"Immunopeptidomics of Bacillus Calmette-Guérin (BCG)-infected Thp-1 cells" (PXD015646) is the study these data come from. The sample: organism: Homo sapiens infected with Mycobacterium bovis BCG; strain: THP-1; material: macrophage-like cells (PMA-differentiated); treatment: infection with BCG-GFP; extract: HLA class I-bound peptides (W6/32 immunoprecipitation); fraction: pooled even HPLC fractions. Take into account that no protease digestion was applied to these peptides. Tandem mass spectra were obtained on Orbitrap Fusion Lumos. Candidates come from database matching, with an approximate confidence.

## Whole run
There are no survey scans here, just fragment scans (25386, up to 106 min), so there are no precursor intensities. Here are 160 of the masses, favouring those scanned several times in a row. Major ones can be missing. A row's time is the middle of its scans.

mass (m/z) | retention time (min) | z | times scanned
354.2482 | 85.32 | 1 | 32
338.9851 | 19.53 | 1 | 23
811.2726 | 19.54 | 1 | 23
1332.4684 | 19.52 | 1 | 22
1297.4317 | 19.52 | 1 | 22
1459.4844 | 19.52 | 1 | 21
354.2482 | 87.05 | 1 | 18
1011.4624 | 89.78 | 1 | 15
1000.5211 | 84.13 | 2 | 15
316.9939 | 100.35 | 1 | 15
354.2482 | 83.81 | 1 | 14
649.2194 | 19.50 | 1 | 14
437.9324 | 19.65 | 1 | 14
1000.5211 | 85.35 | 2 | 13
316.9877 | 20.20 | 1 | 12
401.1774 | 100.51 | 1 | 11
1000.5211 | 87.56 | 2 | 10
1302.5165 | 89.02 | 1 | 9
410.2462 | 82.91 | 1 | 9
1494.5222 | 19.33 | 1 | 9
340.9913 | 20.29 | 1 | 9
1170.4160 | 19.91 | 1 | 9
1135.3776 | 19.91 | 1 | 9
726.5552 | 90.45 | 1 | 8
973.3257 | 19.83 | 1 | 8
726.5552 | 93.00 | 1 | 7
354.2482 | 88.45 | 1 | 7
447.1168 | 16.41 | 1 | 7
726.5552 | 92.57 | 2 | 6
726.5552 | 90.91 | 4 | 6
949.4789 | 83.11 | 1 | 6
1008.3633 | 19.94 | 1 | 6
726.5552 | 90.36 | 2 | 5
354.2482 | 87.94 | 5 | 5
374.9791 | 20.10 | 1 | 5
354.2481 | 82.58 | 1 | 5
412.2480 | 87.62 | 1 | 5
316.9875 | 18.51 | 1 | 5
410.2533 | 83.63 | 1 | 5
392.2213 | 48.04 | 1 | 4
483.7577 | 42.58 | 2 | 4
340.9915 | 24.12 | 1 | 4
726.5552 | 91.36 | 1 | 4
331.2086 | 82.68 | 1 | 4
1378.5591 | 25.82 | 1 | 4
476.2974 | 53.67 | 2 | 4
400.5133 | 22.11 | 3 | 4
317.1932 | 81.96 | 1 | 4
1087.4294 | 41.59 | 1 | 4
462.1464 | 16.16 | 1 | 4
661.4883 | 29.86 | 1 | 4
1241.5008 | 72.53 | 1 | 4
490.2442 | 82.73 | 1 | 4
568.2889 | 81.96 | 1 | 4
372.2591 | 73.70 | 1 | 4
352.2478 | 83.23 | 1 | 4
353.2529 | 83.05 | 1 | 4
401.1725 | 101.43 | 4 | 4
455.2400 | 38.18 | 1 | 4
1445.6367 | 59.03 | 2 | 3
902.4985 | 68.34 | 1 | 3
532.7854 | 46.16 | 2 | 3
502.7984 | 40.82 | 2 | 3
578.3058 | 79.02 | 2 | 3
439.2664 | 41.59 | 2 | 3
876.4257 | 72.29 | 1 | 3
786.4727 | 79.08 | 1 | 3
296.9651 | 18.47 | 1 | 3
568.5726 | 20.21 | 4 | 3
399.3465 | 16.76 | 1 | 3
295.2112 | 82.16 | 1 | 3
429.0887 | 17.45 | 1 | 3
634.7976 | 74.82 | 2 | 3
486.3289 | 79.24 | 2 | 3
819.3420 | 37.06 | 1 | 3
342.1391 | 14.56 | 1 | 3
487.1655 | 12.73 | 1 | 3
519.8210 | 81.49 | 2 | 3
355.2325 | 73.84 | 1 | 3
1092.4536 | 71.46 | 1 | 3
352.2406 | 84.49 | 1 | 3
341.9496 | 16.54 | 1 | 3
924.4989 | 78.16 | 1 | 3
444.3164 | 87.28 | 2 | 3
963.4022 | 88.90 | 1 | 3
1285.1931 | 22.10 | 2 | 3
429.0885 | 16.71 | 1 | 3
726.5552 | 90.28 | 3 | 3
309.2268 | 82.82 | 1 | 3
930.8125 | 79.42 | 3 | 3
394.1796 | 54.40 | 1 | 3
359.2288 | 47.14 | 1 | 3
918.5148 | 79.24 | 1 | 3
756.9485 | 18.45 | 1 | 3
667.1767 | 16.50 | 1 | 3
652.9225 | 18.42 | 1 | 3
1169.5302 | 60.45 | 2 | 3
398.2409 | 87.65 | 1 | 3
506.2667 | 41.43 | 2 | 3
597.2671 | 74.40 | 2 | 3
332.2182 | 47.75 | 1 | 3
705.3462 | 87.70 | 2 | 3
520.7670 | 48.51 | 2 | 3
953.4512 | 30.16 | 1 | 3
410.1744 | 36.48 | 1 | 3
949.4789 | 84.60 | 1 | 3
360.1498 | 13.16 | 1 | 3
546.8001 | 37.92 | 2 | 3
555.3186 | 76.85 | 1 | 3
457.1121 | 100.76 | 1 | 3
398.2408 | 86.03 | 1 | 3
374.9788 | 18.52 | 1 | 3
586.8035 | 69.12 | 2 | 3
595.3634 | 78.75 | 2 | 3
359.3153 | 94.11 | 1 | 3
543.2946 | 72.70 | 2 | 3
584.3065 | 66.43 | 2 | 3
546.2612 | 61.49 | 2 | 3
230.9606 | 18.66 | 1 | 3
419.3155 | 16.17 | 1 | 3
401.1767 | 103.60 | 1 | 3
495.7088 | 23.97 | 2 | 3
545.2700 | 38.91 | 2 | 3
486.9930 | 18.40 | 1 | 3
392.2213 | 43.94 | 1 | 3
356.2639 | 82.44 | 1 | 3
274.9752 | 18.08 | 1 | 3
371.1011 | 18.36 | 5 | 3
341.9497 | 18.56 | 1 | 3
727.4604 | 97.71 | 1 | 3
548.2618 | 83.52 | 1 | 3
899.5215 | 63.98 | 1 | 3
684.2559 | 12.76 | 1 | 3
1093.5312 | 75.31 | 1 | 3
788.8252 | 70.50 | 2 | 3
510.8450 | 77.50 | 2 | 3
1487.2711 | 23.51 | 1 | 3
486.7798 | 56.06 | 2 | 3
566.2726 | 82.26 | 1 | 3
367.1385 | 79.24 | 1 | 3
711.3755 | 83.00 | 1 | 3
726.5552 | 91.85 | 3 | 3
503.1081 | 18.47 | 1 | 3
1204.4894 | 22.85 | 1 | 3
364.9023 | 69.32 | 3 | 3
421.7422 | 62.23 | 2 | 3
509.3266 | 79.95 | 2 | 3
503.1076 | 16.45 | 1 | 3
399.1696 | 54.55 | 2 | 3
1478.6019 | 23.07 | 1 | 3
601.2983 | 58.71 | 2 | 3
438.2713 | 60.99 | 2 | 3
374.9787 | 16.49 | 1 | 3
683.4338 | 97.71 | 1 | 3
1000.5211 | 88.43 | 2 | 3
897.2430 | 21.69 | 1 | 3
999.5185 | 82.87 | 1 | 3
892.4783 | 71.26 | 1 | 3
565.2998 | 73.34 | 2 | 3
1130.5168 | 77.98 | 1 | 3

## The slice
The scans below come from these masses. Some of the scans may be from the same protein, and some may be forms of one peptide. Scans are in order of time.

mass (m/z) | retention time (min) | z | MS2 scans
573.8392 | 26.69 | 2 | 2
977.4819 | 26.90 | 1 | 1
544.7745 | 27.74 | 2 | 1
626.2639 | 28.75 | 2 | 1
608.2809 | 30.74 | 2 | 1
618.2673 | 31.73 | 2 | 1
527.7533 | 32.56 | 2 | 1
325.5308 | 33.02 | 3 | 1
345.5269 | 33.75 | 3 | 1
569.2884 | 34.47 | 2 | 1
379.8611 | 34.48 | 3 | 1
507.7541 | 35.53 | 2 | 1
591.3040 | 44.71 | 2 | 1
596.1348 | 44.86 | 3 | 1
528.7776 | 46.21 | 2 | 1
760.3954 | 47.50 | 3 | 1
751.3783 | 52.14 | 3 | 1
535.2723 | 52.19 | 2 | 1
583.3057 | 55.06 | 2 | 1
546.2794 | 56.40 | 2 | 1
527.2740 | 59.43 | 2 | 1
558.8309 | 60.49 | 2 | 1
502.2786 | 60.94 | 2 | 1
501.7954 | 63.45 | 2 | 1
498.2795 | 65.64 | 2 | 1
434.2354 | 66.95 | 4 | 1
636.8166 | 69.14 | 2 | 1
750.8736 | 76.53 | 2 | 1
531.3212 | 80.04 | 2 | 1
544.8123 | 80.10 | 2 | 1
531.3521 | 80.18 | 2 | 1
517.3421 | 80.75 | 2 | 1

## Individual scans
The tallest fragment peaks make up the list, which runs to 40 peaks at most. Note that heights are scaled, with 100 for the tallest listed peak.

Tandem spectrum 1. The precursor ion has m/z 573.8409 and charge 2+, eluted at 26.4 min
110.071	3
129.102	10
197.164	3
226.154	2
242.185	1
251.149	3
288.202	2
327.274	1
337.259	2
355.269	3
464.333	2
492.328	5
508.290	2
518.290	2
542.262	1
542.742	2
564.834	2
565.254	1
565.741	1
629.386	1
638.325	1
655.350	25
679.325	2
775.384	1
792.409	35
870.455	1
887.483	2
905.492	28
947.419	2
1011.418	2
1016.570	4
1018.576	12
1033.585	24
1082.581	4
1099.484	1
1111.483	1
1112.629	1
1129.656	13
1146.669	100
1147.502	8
Explained peaks: {"288.202": "y2+", "518.290": "y4+", "655.350": "y5+", "792.409": "y6+", "905.492": "y7+", "1018.576": "y8+", "242.185": "b2+", "355.269": "b3+", "492.328": "b4+", "629.386": "b5+", "508.290": "b8++", "638.325": "y5-NH3+", "775.384": "y6-NH3+", "887.483": "y7-H2O+", "337.259": "b3-H2O+", "327.274": "a3+", "464.333": "a4+", "564.834": "prec-H2O++", "1146.669": "prec+", "251.149": "int(LH)", "110.071": "immonium H"}
Possible peptides:
#1 KLLHHTERL (confidence 0.99)

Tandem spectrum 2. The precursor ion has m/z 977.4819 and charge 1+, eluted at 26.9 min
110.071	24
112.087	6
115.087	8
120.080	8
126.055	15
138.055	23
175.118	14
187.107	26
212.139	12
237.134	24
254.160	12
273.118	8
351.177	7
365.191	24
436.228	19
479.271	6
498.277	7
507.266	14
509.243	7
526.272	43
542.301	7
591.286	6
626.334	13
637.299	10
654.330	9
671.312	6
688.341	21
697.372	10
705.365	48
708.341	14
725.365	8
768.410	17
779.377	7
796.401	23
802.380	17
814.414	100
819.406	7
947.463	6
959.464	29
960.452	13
Explained peaks: {"705.365": "y6+", "819.406": "y7+", "273.118": "b3+", "526.272": "b5+", "654.330": "b6+", "725.365": "b7+", "796.401": "b8+", "591.286": "y5-NH3+", "688.341": "y6-NH3+", "802.380": "y7-NH3+", "509.243": "b5-NH3+", "637.299": "b6-NH3+", "708.341": "b7-NH3+", "779.377": "b8-NH3+", "498.277": "a5+", "626.334": "a6+", "697.372": "a7+", "768.410": "a8+", "959.464": "prec-H2O+", "960.452": "prec-NH3+", "112.087": "immonium R-NH3"}
Possible peptides:
#1 ASNPRQAAY (confidence 0.99)

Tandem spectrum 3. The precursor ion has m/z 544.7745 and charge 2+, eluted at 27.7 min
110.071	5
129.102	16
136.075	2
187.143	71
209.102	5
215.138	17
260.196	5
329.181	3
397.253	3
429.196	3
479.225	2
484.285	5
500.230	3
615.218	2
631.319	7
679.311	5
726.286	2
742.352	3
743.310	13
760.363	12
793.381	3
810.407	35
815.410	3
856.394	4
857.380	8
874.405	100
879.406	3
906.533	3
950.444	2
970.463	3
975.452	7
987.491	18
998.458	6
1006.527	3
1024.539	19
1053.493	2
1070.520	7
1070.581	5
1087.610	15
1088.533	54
Explained peaks: {"260.196": "y2+", "397.253": "y3+", "484.285": "y4+", "631.319": "y5+", "760.363": "y6+", "874.405": "y7+", "987.491": "y8+", "215.138": "b2+", "329.181": "b3+", "479.225": "b8++", "742.352": "y6-H2O+", "810.407": "y7-CH4SO+", "856.394": "y7-H2O+", "857.380": "y7-NH3+", "429.196": "y7-NH3++", "970.463": "y8-NH3+", "187.143": "a2+", "1088.533": "prec+", "500.230": "int(M[Oxidation]SHK)", "110.071": "immonium H"}
Possible peptides:
#1 TLNEM[Oxidation]SHKL (confidence 0.99)

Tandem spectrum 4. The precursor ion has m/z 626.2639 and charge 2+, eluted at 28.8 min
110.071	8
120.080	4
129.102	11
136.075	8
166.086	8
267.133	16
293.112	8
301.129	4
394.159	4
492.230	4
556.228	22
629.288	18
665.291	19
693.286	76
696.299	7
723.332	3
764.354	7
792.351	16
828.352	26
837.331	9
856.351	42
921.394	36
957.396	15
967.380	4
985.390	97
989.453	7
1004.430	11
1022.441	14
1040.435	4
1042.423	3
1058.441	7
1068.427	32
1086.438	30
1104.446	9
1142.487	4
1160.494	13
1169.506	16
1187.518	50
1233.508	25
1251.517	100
Explained peaks: {"166.086": "y1+", "267.133": "y2+", "696.299": "y5+", "989.453": "y7+", "556.228": "b4+", "693.286": "b5+", "856.351": "b6+", "985.390": "b7+", "1086.438": "b8+", "492.230": "b4-CH4SO+", "629.288": "b5-CH4SO+", "792.351": "b6-CH4SO+", "921.394": "b7-CH4SO+", "967.380": "b7-H2O+", "1022.441": "b8-CH4SO+", "1068.427": "b8-H2O+", "665.291": "a5+", "828.352": "a6+", "957.396": "a7+", "1058.441": "a8+", "1251.517": "prec+", "293.112": "int(YE)", "301.129": "int(HY)", "394.159": "int(YET)", "110.071": "immonium H", "120.080": "immonium F", "136.075": "immonium Y"}
Possible peptides:
#1 M[Oxidation]DRHHYETF (confidence 0.99)

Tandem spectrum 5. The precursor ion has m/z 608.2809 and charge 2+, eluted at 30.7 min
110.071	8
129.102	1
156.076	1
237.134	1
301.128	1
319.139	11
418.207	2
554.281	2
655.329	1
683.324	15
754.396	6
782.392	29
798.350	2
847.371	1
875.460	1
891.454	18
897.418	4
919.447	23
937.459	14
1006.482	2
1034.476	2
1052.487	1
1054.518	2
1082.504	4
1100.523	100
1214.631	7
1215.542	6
Explained peaks: {"319.139": "y2+", "418.207": "y3+", "847.371": "y6+", "1100.523": "y8+", "798.350": "b6+", "897.418": "b7+", "1034.476": "b8+", "301.128": "y2-H2O+", "1082.504": "y8-H2O+", "1006.482": "a8+", "1215.542": "prec+", "237.134": "int(VH)", "554.281": "int(PRYH)", "683.324": "int(PRYHE)", "782.392": "int(PRYHEV)", "110.071": "immonium H"}
Possible peptides:
#1 DPRYHEVHY (confidence 0.99)

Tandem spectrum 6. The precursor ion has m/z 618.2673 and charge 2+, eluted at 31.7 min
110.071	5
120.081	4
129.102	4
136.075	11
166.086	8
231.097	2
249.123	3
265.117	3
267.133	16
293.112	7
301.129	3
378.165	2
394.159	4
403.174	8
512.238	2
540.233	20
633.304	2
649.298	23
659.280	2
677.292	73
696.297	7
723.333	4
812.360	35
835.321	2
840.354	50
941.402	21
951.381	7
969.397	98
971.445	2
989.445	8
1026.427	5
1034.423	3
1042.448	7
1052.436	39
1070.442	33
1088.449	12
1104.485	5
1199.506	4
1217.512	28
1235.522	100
Against scan 4, this peptide measures about 15.99 Da lighter. Shared peaks include scan 4's y1+, y2+ and y5+. Moved by the same mass: that scan's b4+ to 540.233, b5+ to 677.292, b6+ to 840.354, b7+ to 969.397, b8+ to 1070.442.
Explained peaks: {"166.086": "y1+", "267.133": "y2+", "696.297": "y5+", "1104.485": "y8+", "403.174": "b3+", "540.233": "b4+", "677.292": "b5+", "840.354": "b6+", "969.397": "b7+", "1070.442": "b8+", "249.123": "y2-H2O+", "378.165": "y3-H2O+", "971.445": "y7-H2O+", "659.280": "b5-H2O+", "951.381": "b7-H2O+", "1052.436": "b8-H2O+", "512.238": "a4+", "649.298": "a5+", "812.360": "a6+", "941.402": "a7+", "1042.448": "a8+", "1235.522": "prec+", "231.097": "int(ET)", "265.117": "int(YE-CO)", "293.112": "int(YE)", "301.129": "int(HY)", "394.159": "int(YET)", "110.071": "immonium H", "120.081": "immonium F", "136.075": "immonium Y"}
Possible peptides:
#1 MDRHHYETF (confidence 0.99)

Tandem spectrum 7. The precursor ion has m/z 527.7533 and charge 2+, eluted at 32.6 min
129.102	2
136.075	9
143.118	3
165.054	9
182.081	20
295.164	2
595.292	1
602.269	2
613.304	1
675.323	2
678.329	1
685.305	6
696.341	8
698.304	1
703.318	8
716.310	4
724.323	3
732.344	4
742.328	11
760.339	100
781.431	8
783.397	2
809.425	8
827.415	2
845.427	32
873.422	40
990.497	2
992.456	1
Explained peaks: {"182.081": "y1+", "295.164": "y2+", "602.269": "b6+", "703.318": "b7+", "760.339": "b8+", "873.422": "b9+", "685.305": "b7-H2O+", "696.341": "b8-CH4SO+", "742.328": "b8-H2O+", "809.425": "b9-CH4SO+", "675.323": "a7+", "732.344": "a8+", "845.427": "a9+", "136.075": "immonium Y"}
Possible peptides:
#1 M[Oxidation]PRGSGTGIY (confidence 0.65)
#2 C[Carbamidomethyl]DRGLTGIY (confidence 0.25)

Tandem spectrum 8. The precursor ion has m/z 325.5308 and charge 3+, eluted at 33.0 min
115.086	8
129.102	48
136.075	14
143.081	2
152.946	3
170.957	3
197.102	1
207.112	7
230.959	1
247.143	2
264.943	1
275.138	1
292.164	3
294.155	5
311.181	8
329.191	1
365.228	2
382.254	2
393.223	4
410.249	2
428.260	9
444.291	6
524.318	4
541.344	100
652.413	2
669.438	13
Explained peaks: {"444.291": "y4+", "541.344": "y5+", "669.438": "y6+", "143.081": "b2+", "524.318": "y5-NH3+", "652.413": "y6-NH3+", "115.086": "a2+", "292.164": "int(YK)", "311.181": "int(PGR)", "410.249": "int(PGRV)", "136.075": "immonium Y"}
Possible peptides:
#1 AAYKPGRVL (confidence 0.99)

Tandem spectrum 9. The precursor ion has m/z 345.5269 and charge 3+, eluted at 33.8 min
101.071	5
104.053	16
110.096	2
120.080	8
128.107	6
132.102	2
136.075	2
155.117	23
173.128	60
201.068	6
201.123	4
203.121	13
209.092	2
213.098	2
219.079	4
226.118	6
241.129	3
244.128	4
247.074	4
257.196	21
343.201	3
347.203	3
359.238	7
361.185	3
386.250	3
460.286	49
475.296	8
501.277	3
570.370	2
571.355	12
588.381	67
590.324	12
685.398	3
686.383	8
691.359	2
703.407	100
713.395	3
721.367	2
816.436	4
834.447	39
Explained peaks: {"132.102": "y1+", "721.367": "y6+", "361.185": "y6++", "834.447": "y7+", "201.123": "b2+", "685.398": "b6+", "343.201": "b6++", "816.436": "b7+", "173.128": "a2+", "101.071": "immonium Q", "104.053": "immonium M"}
Possible peptides:
#1 SLLQRSMSL (confidence 0.80)
#2 VTQSRLMSI (confidence 0.10)
Probable co-eluting peptide: TVMDKTRAL [z=3] - y3+ 359.238, y4+ 460.286, y5+ 588.381, y6+ 703.407

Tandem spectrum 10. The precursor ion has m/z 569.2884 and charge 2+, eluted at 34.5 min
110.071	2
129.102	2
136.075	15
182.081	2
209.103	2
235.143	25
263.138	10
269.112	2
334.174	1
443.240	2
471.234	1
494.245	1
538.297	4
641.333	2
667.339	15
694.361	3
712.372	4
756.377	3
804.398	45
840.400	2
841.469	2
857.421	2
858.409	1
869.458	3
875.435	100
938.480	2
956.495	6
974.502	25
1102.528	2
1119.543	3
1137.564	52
Explained peaks: {"182.081": "y1+", "269.112": "y2+", "538.297": "y4+", "667.339": "y5+", "804.398": "y6+", "875.435": "y7+", "974.502": "y8+", "263.138": "b2+", "334.174": "b3+", "471.234": "b4+", "756.377": "b6+", "869.458": "b7+", "956.495": "b8+", "857.421": "y7-H2O+", "858.409": "y7-NH3+", "938.480": "b8-H2O+", "235.143": "a2+", "443.240": "a4+", "841.469": "a7+", "1137.564": "prec+", "209.103": "int(AH)", "494.245": "int(AHER)", "110.071": "immonium H", "136.075": "immonium Y"}
Possible peptides:
#1 YVAHERLSY (confidence 0.99)

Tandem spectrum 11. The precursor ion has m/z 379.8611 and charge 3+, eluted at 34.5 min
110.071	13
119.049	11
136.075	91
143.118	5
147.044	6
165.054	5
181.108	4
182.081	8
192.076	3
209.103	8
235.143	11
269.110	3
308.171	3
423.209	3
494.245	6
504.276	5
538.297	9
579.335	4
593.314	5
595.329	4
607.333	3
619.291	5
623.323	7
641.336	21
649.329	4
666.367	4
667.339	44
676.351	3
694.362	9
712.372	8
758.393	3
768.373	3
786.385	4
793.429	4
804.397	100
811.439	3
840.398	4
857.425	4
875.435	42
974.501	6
The same neutral mass as scan 10, in a different charge state and at about the same time. Recurring here: scan 10's y1+, y2+, y4+, y5+, y6+, y7+ and y8+.
Explained peaks: {"182.081": "y1+", "269.110": "y2+", "538.297": "y4+", "667.339": "y5+", "804.397": "y6+", "875.435": "y7+", "974.501": "y8+", "649.329": "y5-H2O+", "786.385": "y6-H2O+", "857.425": "y7-H2O+", "235.143": "a2+", "181.108": "int(AH-CO)", "209.103": "int(AH)", "308.171": "int(VAH)", "423.209": "int(HER)", "494.245": "int(AHER)", "110.071": "immonium H", "136.075": "immonium Y"}
Possible peptides:
#1 YVAHERLSY (confidence 0.99)

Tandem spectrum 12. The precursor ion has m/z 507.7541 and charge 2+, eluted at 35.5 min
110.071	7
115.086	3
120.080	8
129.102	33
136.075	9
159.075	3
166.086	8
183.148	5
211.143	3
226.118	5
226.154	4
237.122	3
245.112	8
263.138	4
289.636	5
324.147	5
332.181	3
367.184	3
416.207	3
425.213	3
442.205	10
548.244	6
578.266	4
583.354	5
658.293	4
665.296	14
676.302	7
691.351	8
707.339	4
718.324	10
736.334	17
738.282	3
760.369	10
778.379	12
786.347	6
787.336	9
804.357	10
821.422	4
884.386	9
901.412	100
Explained peaks: {"166.086": "y1+", "237.122": "y2+", "548.244": "y5+", "676.302": "y6+", "804.357": "y7+", "901.412": "y8+", "211.143": "b2+", "691.351": "b6+", "778.379": "b7+", "425.213": "b8++", "658.293": "y6-H2O+", "786.347": "y7-H2O+", "787.336": "y7-NH3+", "884.386": "y8-NH3+", "442.205": "y8-H2O++", "760.369": "b7-H2O+", "416.207": "b8-H2O++", "183.148": "a2+", "159.075": "int(SA)", "226.118": "int(PQ)", "578.266": "int(PQQSH)", "665.296": "int(PQQSHS)", "110.071": "immonium H", "120.080": "immonium F"}
Possible peptides:
#1 LPQQSHSAF (confidence 0.99)

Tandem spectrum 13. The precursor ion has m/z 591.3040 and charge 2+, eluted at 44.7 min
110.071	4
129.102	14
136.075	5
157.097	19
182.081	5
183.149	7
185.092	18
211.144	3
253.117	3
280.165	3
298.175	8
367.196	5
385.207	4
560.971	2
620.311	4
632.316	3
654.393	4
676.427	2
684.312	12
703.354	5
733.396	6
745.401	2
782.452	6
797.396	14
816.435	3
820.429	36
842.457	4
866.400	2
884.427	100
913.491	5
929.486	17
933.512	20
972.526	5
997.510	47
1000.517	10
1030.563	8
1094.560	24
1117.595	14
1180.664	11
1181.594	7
Explained peaks: {"182.081": "y1+", "253.117": "y2+", "684.312": "y5+", "797.396": "y6+", "884.427": "y7+", "997.510": "y8+", "1094.560": "y9+", "185.092": "b2+", "298.175": "b3+", "385.207": "b4+", "654.393": "b6+", "782.452": "b7+", "929.486": "b8+", "1000.517": "b9+", "620.311": "y5-CH4SO+", "733.396": "y6-CH4SO+", "820.429": "y7-CH4SO+", "933.512": "y8-CH4SO+", "1030.563": "y9-CH4SO+", "280.165": "b3-H2O+", "367.196": "b4-H2O+", "157.097": "a2+", "972.526": "a9+", "1181.594": "prec+", "183.149": "int(PI-CO)", "211.144": "int(PI)", "136.075": "immonium Y"}
Possible peptides:
#1 SPISIRQM[Oxidation]AY (confidence 0.99)

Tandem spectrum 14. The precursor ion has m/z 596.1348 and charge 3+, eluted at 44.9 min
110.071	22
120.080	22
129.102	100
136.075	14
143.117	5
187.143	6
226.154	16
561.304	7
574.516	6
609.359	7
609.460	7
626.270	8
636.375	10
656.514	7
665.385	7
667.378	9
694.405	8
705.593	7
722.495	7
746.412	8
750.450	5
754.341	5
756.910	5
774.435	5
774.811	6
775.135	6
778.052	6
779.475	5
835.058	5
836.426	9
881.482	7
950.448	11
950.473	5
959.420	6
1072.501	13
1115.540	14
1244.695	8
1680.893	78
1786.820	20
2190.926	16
Explained peaks: nothing assigned
Possible peptides: not identified

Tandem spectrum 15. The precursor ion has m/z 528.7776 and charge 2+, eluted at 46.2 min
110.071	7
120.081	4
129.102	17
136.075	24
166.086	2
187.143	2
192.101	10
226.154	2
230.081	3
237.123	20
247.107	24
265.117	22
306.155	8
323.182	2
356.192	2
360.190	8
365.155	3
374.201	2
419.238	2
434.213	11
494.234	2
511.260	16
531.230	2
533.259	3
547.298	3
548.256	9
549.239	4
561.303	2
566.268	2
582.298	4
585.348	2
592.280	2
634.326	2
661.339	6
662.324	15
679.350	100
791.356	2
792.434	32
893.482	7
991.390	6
Explained peaks: {"374.201": "y3+", "511.260": "y4+", "582.298": "y5+", "679.350": "y6+", "792.434": "y7+", "893.482": "y8+", "265.117": "b2+", "356.192": "y3-H2O+", "494.234": "y4-NH3+", "662.324": "y6-NH3+", "247.107": "b2-H2O+", "360.190": "b3-H2O+", "237.123": "a2+", "306.155": "int(PAH)", "419.238": "int(IPAH)", "434.213": "int(PAHQ)", "548.256": "int(PAHQN)", "110.071": "immonium H", "136.075": "immonium Y"}
Possible peptides:
#1 YTIPAHQNL (confidence 0.99)

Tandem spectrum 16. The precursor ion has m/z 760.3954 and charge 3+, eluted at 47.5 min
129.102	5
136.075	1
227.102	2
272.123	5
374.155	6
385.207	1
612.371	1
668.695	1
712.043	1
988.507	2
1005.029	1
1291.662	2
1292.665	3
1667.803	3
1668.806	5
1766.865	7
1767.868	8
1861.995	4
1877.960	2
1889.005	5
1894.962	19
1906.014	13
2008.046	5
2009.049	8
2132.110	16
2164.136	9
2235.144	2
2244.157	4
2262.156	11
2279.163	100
Explained peaks: {"374.155": "y3+", "1291.662": "y11+", "1667.803": "y14+", "1766.865": "y15+", "1894.962": "y16+", "2008.046": "y17+", "2164.136": "y19+", "272.123": "b3+", "385.207": "b4+", "612.371": "b6+", "988.507": "b9+", "1906.014": "b17+", "2132.110": "b19+", "1889.005": "b17-NH3+", "2279.163": "prec+", "1292.665": "y11+ isotope", "1668.806": "y14+ isotope", "1767.868": "y15+ isotope", "2009.049": "y17+ isotope"}
Possible peptides:
#1 DGVIKVFNDMKVRKSSTPEE (confidence 0.90)

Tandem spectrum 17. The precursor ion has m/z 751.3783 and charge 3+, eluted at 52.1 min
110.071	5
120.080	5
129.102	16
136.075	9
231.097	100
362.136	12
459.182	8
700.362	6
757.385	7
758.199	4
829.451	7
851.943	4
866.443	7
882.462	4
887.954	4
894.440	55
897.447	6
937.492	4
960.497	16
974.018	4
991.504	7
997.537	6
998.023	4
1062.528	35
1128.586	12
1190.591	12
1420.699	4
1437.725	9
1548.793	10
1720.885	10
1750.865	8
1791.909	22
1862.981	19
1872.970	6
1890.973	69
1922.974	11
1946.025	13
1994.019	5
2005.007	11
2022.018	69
Explained peaks: {"231.097": "y2+", "362.136": "y3+", "1190.591": "y11+", "459.182": "b5+", "700.362": "b7+", "757.385": "b8+", "894.440": "b9+", "991.504": "b10+", "1062.528": "b11+", "1420.699": "b14+", "1548.793": "b15+", "1720.885": "b17+", "1791.909": "b18+", "1890.973": "b19+", "2022.018": "b20+", "851.943": "b17-H2O++", "887.954": "b18-NH3++", "1872.970": "b19-H2O+", "937.492": "b19-NH3++", "2005.007": "b20-NH3+", "866.443": "a9+", "1862.981": "a19+", "1994.019": "a20+", "110.071": "immonium H", "120.080": "immonium F"}
Possible peptides:
#1 [Acetyl]-SSGNAKIGHPAPNFKATAVMPD (confidence 0.99)

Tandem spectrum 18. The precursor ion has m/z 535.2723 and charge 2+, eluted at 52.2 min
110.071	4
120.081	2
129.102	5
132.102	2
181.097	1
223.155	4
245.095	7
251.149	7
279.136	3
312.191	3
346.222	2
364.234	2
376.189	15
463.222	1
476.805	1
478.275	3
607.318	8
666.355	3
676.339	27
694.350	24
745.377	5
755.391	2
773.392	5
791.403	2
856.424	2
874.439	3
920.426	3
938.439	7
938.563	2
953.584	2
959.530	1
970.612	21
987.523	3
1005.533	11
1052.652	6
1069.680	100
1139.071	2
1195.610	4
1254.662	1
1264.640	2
Explained peaks: {"132.102": "y1+", "279.136": "y2+", "376.189": "y3+", "463.222": "y4+", "251.149": "b2+", "364.234": "b3+", "478.275": "b4+", "607.318": "b5+", "694.350": "b6+", "791.403": "b7+", "938.439": "b8+", "312.191": "y3-CH4SO+", "755.391": "y7-CH4SO+", "346.222": "b3-H2O+", "676.339": "b6-H2O+", "773.392": "b7-H2O+", "874.439": "b8-CH4SO+", "920.426": "b8-H2O+", "223.155": "a2+", "666.355": "a6+", "110.071": "immonium H"}
Possible peptides:
#1 HLLNESPM[Oxidation]L (confidence 0.99)

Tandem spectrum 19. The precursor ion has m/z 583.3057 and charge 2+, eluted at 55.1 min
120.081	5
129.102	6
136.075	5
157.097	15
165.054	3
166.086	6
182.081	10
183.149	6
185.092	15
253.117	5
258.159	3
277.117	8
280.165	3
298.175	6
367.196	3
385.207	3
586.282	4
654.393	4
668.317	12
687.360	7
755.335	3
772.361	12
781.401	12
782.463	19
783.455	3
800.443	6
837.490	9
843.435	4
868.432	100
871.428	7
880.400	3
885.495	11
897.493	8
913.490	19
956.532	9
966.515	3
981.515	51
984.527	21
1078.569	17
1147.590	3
Compared with scan 13, this peptide measures about 16.00 Da lighter. Shared peaks include scan 13's b2+, b3+, b4+, b6+, y1+ and y2+. Moved by the same mass: that scan's b8+ to 913.490, b9+ to 984.527, y5+ to 668.317, y6+ to 781.401, y7+ to 868.432.
Explained peaks: {"182.081": "y1+", "253.117": "y2+", "668.317": "y5+", "781.401": "y6+", "868.432": "y7+", "981.515": "y8+", "1078.569": "y9+", "185.092": "b2+", "298.175": "b3+", "385.207": "b4+", "654.393": "b6+", "913.490": "b8+", "984.527": "b9+", "280.165": "b3-H2O+", "367.196": "b4-H2O+", "966.515": "b9-H2O+", "157.097": "a2+", "885.495": "a8+", "956.532": "a9+", "136.075": "immonium Y"}
Possible peptides:
#1 SPISIRQMAY (confidence 0.99)

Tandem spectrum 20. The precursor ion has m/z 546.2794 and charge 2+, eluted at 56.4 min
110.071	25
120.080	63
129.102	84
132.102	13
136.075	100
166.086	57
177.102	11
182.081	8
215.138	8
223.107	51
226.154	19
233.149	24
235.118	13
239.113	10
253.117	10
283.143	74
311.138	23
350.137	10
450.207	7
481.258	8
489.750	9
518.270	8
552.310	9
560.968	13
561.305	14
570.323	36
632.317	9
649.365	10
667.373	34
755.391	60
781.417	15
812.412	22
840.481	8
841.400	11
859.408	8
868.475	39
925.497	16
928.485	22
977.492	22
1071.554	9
Explained peaks: {"132.102": "y1+", "233.149": "y2+", "570.323": "y5+", "667.373": "y6+", "781.417": "y7+", "928.485": "y8+", "311.138": "b2+", "859.408": "b7+", "215.138": "y2-H2O+", "552.310": "y5-H2O+", "649.365": "y6-H2O+", "841.400": "b7-H2O+", "283.143": "a2+", "235.118": "int(PH)", "239.113": "int(HT)", "450.207": "int(NPHT)", "110.071": "immonium H", "120.080": "immonium F", "136.075": "immonium Y"}
Possible peptides:
#1 YFNPHTVTL (confidence 0.99)
Probable co-eluting peptide: LPKTEEGLGF [z=2] - y1+ 166.086, y2+ 223.107, b7+ 755.391, b8+ 868.475, b9+ 925.497, y9+ 977.492

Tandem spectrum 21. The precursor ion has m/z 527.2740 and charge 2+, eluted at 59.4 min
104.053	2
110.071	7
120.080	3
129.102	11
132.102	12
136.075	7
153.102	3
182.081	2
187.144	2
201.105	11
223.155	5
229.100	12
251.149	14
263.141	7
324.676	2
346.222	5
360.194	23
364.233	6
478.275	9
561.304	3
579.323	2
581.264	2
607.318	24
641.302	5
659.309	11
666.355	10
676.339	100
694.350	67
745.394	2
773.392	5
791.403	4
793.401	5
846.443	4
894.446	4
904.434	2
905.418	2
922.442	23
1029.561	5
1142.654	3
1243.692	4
Compared with scan 18, this peptide measures about 16.00 Da lighter. Recurring here: scan 18's b2+, b3+, b4+, b5+, b6+, b7+ and y1+. Shifted by that mass: scan 18's b8+ to 922.442, y2+ to 263.141, y3+ to 360.194.
Explained peaks: {"132.102": "y1+", "263.141": "y2+", "360.194": "y3+", "251.149": "b2+", "364.233": "b3+", "478.275": "b4+", "607.318": "b5+", "694.350": "b6+", "791.403": "b7+", "922.442": "b8+", "346.222": "b3-H2O+", "676.339": "b6-H2O+", "773.392": "b7-H2O+", "904.434": "b8-H2O+", "905.418": "b8-NH3+", "223.155": "a2+", "579.323": "a5+", "666.355": "a6+", "894.446": "a8+", "201.105": "int(PM-CO)", "229.100": "int(PM)", "104.053": "immonium M", "110.071": "immonium H"}
Possible peptides:
#1 HLLNESPML (confidence 0.99)

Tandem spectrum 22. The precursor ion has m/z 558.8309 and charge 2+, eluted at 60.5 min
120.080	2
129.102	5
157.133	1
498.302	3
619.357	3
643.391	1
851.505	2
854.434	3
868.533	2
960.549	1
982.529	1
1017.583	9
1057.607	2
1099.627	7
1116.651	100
Explained peaks: {"619.357": "y5+", "960.549": "y8+", "498.302": "b4+", "868.533": "b7+", "851.505": "b7-NH3+", "1116.651": "prec+"}
Possible peptides:
#1 RLIDTLRMV (confidence 0.90)

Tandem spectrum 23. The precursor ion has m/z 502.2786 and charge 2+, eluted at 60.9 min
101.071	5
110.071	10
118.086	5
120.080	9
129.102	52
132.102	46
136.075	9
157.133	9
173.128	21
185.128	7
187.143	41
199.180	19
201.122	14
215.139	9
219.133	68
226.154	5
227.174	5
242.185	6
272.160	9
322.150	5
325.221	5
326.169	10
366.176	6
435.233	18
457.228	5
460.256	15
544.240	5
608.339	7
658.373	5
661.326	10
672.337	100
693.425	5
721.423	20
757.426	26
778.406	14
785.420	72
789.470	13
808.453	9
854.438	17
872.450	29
Explained peaks: {"132.102": "y1+", "219.133": "y2+", "242.185": "b2+", "460.256": "b4+", "672.337": "b6+", "785.420": "b7+", "872.450": "b8+", "201.122": "y2-H2O+", "325.221": "b3-CH4SO+", "608.339": "b6-CH4SO+", "721.423": "b7-CH4SO+", "808.453": "b8-CH4SO+", "854.438": "b8-H2O+", "757.426": "a7+", "326.169": "int(PDI)"}
Possible peptides:
#1 KLM[Oxidation]APDISL (confidence 0.99)

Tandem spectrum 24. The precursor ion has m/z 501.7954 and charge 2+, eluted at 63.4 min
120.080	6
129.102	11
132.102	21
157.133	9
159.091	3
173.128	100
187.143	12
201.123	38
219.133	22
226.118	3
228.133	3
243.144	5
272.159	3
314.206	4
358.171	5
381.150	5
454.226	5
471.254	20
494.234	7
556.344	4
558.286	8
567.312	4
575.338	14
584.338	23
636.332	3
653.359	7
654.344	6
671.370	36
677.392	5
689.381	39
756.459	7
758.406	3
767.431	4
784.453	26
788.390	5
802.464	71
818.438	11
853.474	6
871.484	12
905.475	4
Explained peaks: {"132.102": "y1+", "219.133": "y2+", "575.338": "y5+", "689.381": "y6+", "802.464": "y7+", "201.123": "b2+", "314.206": "b3+", "556.344": "b5+", "671.370": "b6+", "784.453": "b7+", "871.484": "b8+", "653.359": "b6-H2O+", "654.344": "b6-NH3+", "767.431": "b7-NH3+", "853.474": "b8-H2O+", "173.128": "a2+", "756.459": "a7+", "228.133": "int(LN)", "243.144": "int(NK)", "358.171": "int(NKD)", "471.254": "int(LNKD)"}
Possible peptides:
#1 SLLNKDLSL (confidence 0.99)

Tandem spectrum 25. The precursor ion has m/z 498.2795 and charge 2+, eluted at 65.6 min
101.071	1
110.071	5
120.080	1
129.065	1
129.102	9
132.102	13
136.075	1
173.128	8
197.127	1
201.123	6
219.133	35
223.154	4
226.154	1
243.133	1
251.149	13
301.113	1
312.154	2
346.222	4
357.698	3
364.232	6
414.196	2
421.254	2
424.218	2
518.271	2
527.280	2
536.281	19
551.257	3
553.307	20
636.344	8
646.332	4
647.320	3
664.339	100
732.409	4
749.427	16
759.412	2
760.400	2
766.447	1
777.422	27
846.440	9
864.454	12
Explained peaks: {"132.102": "y1+", "219.133": "y2+", "251.149": "b2+", "364.232": "b3+", "421.254": "b4+", "536.281": "b5+", "664.339": "b6+", "777.422": "b7+", "864.454": "b8+", "201.123": "y2-H2O+", "346.222": "b3-H2O+", "518.271": "b5-H2O+", "646.332": "b6-H2O+", "759.412": "b7-H2O+", "760.400": "b7-NH3+", "846.440": "b8-H2O+", "424.218": "b8-NH3++", "223.154": "a2+", "636.344": "a6+", "749.427": "a7+", "301.113": "int(GDQ)", "414.196": "int(LGDQ)", "101.071": "immonium Q", "110.071": "immonium H"}
Possible peptides:
#1 HLLGDQISL (confidence 0.99)

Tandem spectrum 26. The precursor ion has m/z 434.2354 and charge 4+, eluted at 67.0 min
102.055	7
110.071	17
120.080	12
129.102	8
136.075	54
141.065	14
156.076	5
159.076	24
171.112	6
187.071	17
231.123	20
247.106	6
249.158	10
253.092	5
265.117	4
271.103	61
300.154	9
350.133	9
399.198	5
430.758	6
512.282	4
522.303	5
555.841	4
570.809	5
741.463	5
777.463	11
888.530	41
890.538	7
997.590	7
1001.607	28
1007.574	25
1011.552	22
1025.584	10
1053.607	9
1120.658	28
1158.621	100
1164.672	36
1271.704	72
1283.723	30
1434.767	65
Explained peaks: {"271.103": "y2+", "399.198": "y3+", "512.282": "y4+", "1011.552": "y8+", "1158.621": "y9+", "1271.704": "y10+", "1434.767": "y11+", "171.112": "b2+", "300.154": "b3+", "253.092": "y2-H2O+", "570.809": "y9-H2O++", "159.076": "int(GE-CO)", "187.071": "int(GE)", "350.133": "int(GEY)", "102.055": "immonium E", "110.071": "immonium H", "120.080": "immonium F", "136.075": "immonium Y"}
Possible peptides:
#1 LGEYLFERLTLKHD (confidence 0.99)

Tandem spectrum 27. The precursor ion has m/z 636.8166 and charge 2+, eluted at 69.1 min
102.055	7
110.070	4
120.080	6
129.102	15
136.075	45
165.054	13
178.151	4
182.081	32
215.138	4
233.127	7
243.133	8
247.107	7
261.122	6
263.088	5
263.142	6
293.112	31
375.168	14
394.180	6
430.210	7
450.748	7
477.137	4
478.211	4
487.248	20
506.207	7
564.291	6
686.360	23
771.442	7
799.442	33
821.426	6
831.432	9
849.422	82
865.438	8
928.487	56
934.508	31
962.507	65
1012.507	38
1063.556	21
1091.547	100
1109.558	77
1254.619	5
Explained peaks: {"182.081": "y1+", "865.438": "y7+", "1012.507": "y8+", "1109.558": "y9+", "261.122": "b2+", "564.291": "b4+", "849.422": "b7+", "962.507": "b8+", "1091.547": "b9+", "293.112": "y2-H2O+", "233.127": "a2+", "821.426": "a7+", "934.508": "a8+", "1063.556": "a9+", "215.138": "int(EL-CO)", "243.133": "int(EL)", "686.360": "int(PFRVGE)", "102.055": "immonium E", "120.080": "immonium F", "136.075": "immonium Y"}
Possible peptides:
#1 YPFRVGELEY (confidence 0.99)

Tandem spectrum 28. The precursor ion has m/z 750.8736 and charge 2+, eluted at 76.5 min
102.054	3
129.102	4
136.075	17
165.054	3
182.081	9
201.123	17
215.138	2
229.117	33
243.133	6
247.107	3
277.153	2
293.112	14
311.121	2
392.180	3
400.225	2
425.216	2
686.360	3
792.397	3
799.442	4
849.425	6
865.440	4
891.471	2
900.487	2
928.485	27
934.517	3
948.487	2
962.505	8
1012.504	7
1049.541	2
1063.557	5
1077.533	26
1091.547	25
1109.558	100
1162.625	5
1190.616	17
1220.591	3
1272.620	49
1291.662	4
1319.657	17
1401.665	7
Against scan 27, this peptide measures about 228.11 Da heavier. The peaks in common include that scan's y1+, y7+, y8+ and y9+. Moved by the same mass: scan 27's b4+ to 792.397 (b6+ here), b7+ to 1077.533 (b9+ here), b8+ to 1190.616 (b10+ here), b9+ to 1319.657 (b11+ here).
Explained peaks: {"182.081": "y1+", "311.121": "y2+", "865.440": "y7+", "1012.504": "y8+", "1109.558": "y9+", "1272.620": "y10+", "1401.665": "y11+", "229.117": "b2+", "392.180": "b3+", "792.397": "b6+", "891.471": "b7+", "948.487": "b8+", "1077.533": "b9+", "1190.616": "b10+", "1319.657": "b11+", "293.112": "y2-H2O+", "1091.547": "y9-H2O+", "201.123": "a2+", "1049.541": "a9+", "1162.625": "a10+", "1291.662": "a11+", "215.138": "int(EL-CO)", "243.133": "int(EL)", "686.360": "int(PFRVGE)", "102.054": "immonium E", "136.075": "immonium Y"}
Possible peptides:
#1 VEYPFRVGELEY (confidence 0.99)

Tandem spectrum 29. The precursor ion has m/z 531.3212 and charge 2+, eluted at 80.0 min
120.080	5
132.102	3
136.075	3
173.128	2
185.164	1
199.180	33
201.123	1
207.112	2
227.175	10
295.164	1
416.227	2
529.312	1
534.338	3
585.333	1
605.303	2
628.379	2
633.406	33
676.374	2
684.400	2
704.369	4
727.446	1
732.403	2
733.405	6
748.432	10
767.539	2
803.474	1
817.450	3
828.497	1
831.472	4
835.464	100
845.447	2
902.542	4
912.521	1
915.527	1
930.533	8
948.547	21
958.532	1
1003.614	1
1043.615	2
Explained peaks: {"132.102": "y1+", "534.338": "y4+", "633.406": "y5+", "748.432": "y6+", "835.464": "y7+", "948.547": "y8+", "227.175": "b2+", "684.400": "b6+", "831.472": "b7+", "930.533": "b8+", "817.450": "y7-H2O+", "912.521": "b8-H2O+", "199.180": "a2+", "803.474": "a7+", "902.542": "a8+", "173.128": "int(LS-CO)", "201.123": "int(LS)", "120.080": "immonium F"}
Possible peptides:
#1 LLSDVRFVL (confidence 0.99)

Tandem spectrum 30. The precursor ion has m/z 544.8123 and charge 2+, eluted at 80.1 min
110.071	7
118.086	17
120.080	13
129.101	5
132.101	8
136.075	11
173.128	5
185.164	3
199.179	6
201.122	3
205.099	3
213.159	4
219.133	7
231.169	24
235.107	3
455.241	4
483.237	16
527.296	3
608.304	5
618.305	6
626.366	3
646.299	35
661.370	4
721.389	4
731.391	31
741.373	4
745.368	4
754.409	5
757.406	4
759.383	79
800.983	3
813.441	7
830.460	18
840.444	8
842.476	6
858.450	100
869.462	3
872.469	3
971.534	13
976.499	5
Explained peaks: {"118.086": "y1+", "231.169": "y2+", "483.237": "b4+", "646.299": "b5+", "759.383": "b6+", "858.450": "b7+", "971.534": "b8+", "213.159": "y2-H2O+", "741.373": "b6-H2O+", "840.444": "b7-H2O+", "205.099": "a2+", "455.241": "a4+", "618.305": "a5+", "731.391": "a6+", "830.460": "a7+", "527.296": "int(LHYL)", "110.071": "immonium H", "136.075": "immonium Y"}
Possible peptides:
#1 TMLHYLVLV (confidence 0.99)

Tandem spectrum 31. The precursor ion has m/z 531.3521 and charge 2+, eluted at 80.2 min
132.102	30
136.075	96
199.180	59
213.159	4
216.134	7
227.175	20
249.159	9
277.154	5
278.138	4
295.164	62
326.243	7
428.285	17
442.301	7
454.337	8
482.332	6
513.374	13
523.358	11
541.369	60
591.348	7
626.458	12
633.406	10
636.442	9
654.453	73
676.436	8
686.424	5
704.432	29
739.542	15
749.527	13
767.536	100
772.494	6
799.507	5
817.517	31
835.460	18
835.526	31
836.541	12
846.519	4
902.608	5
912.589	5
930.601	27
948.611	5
Explained peaks: {"132.102": "y1+", "295.164": "y2+", "835.526": "y7+", "948.611": "y8+", "227.175": "b2+", "442.301": "b4+", "541.369": "b5+", "654.453": "b6+", "767.536": "b7+", "930.601": "b8+", "277.154": "y2-H2O+", "817.517": "y7-H2O+", "523.358": "b5-H2O+", "636.442": "b6-H2O+", "749.527": "b7-H2O+", "912.589": "b8-H2O+", "199.180": "a2+", "513.374": "a5+", "626.458": "a6+", "739.542": "a7+", "902.608": "a8+", "213.159": "int(VL)", "216.134": "int(SK)", "326.243": "int(VLI)", "428.285": "int(LSKV)", "454.337": "int(KVLI)", "136.075": "immonium Y"}
Possible peptides:
#1 LLSKVLIYL (confidence 0.99)

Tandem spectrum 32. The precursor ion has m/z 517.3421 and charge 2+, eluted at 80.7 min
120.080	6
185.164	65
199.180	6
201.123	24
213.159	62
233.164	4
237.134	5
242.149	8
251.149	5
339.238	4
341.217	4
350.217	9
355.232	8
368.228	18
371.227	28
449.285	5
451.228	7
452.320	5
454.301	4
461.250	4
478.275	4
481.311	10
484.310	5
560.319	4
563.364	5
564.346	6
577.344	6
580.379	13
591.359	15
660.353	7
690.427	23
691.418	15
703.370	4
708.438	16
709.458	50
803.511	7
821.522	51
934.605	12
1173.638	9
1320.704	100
Explained peaks: {"368.228": "y3+", "481.311": "y4+", "580.379": "y5+", "708.438": "y6+", "821.522": "y7+", "934.605": "y8+", "213.159": "b2+", "454.301": "b4+", "803.511": "b7+", "350.217": "y3-H2O+", "185.164": "a2+", "237.134": "int(HV)", "242.149": "int(LQ)", "251.149": "int(LH)", "341.217": "int(LQV)", "355.232": "int(LLQ)", "449.285": "int(VLHV)", "478.275": "int(QVLH)"}
Possible peptides:
#1 VLLQVLHVL (confidence 0.99)

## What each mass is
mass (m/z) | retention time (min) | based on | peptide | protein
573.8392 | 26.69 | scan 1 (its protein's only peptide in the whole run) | KLLHHTERL | AGGF1 (rests on one peptide)
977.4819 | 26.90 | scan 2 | ASNPRQAAY | XRN2
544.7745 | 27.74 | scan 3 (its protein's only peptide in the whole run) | TLNEM[Oxidation]SHKL | NIPA2 (rests on one peptide)
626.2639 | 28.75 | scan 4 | M[Oxidation]DRHHYETF | FAM20C
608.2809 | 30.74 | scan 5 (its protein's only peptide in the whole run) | DPRYHEVHY | NSUN5 (rests on one peptide)
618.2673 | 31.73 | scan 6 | MDRHHYETF | FAM20C
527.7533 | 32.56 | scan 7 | M[Oxidation]PRGSGTGIY (uncertain) | XRN2, if the peptide is right
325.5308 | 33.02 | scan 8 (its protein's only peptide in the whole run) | AAYKPGRVL | SFMBT2 (rests on one peptide)
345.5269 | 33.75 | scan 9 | SLLQRSMSL (uncertain) | PI4KA (or a close relative), if the peptide is right
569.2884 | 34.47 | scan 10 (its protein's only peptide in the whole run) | YVAHERLSY | TWIST1 (or a close relative) (rests on one peptide)
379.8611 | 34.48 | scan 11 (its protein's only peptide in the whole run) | YVAHERLSY | TWIST1 (or a close relative) (rests on one peptide)
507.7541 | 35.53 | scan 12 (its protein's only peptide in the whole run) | LPQQSHSAF | DDX42 (rests on one peptide)
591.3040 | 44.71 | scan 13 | SPISIRQM[Oxidation]AY | APH1A
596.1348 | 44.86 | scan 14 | unknown | -
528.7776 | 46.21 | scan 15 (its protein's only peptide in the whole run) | YTIPAHQNL | PRPF4 (rests on one peptide)
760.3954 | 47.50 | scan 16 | DGVIKVFNDMKVRKSSTPEE | CFL1
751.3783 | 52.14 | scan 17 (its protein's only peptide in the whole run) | [Acetyl]-SSGNAKIGHPAPNFKATAVMPD | PRDX1 (rests on one peptide)
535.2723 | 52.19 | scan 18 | HLLNESPM[Oxidation]L | NUP205
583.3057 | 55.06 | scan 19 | SPISIRQMAY | APH1A
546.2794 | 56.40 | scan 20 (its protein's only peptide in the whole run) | YFNPHTVTL | LCMT2 (rests on one peptide)
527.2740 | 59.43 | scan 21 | HLLNESPML | NUP205
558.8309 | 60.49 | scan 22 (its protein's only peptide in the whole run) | RLIDTLRMV | PSMD12 (rests on one peptide)
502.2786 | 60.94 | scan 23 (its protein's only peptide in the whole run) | KLM[Oxidation]APDISL | BNIP2 (rests on one peptide)
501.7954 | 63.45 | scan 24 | SLLNKDLSL | DNMT1
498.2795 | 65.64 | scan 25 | HLLGDQISL | SLC35C2
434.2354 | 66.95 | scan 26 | LGEYLFERLTLKHD | FTL
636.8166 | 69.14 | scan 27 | YPFRVGELEY | TRANK1
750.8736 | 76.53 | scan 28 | VEYPFRVGELEY | TRANK1
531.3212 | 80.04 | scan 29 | LLSDVRFVL | BTBD1
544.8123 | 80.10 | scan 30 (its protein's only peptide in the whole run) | TMLHYLVLV | SYNJ1 (rests on one peptide)
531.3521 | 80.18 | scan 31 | LLSKVLIYL | BTAF1
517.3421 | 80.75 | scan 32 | VLLQVLHVL | PI4KA

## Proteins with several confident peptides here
- Scans 27 and 28: 2 peptides of TPR and ankyrin repeat-containing protein 1 (TRANK1, O15050, Homo sapiens). These scans cover residues 1004-1015 of its 2925 residues.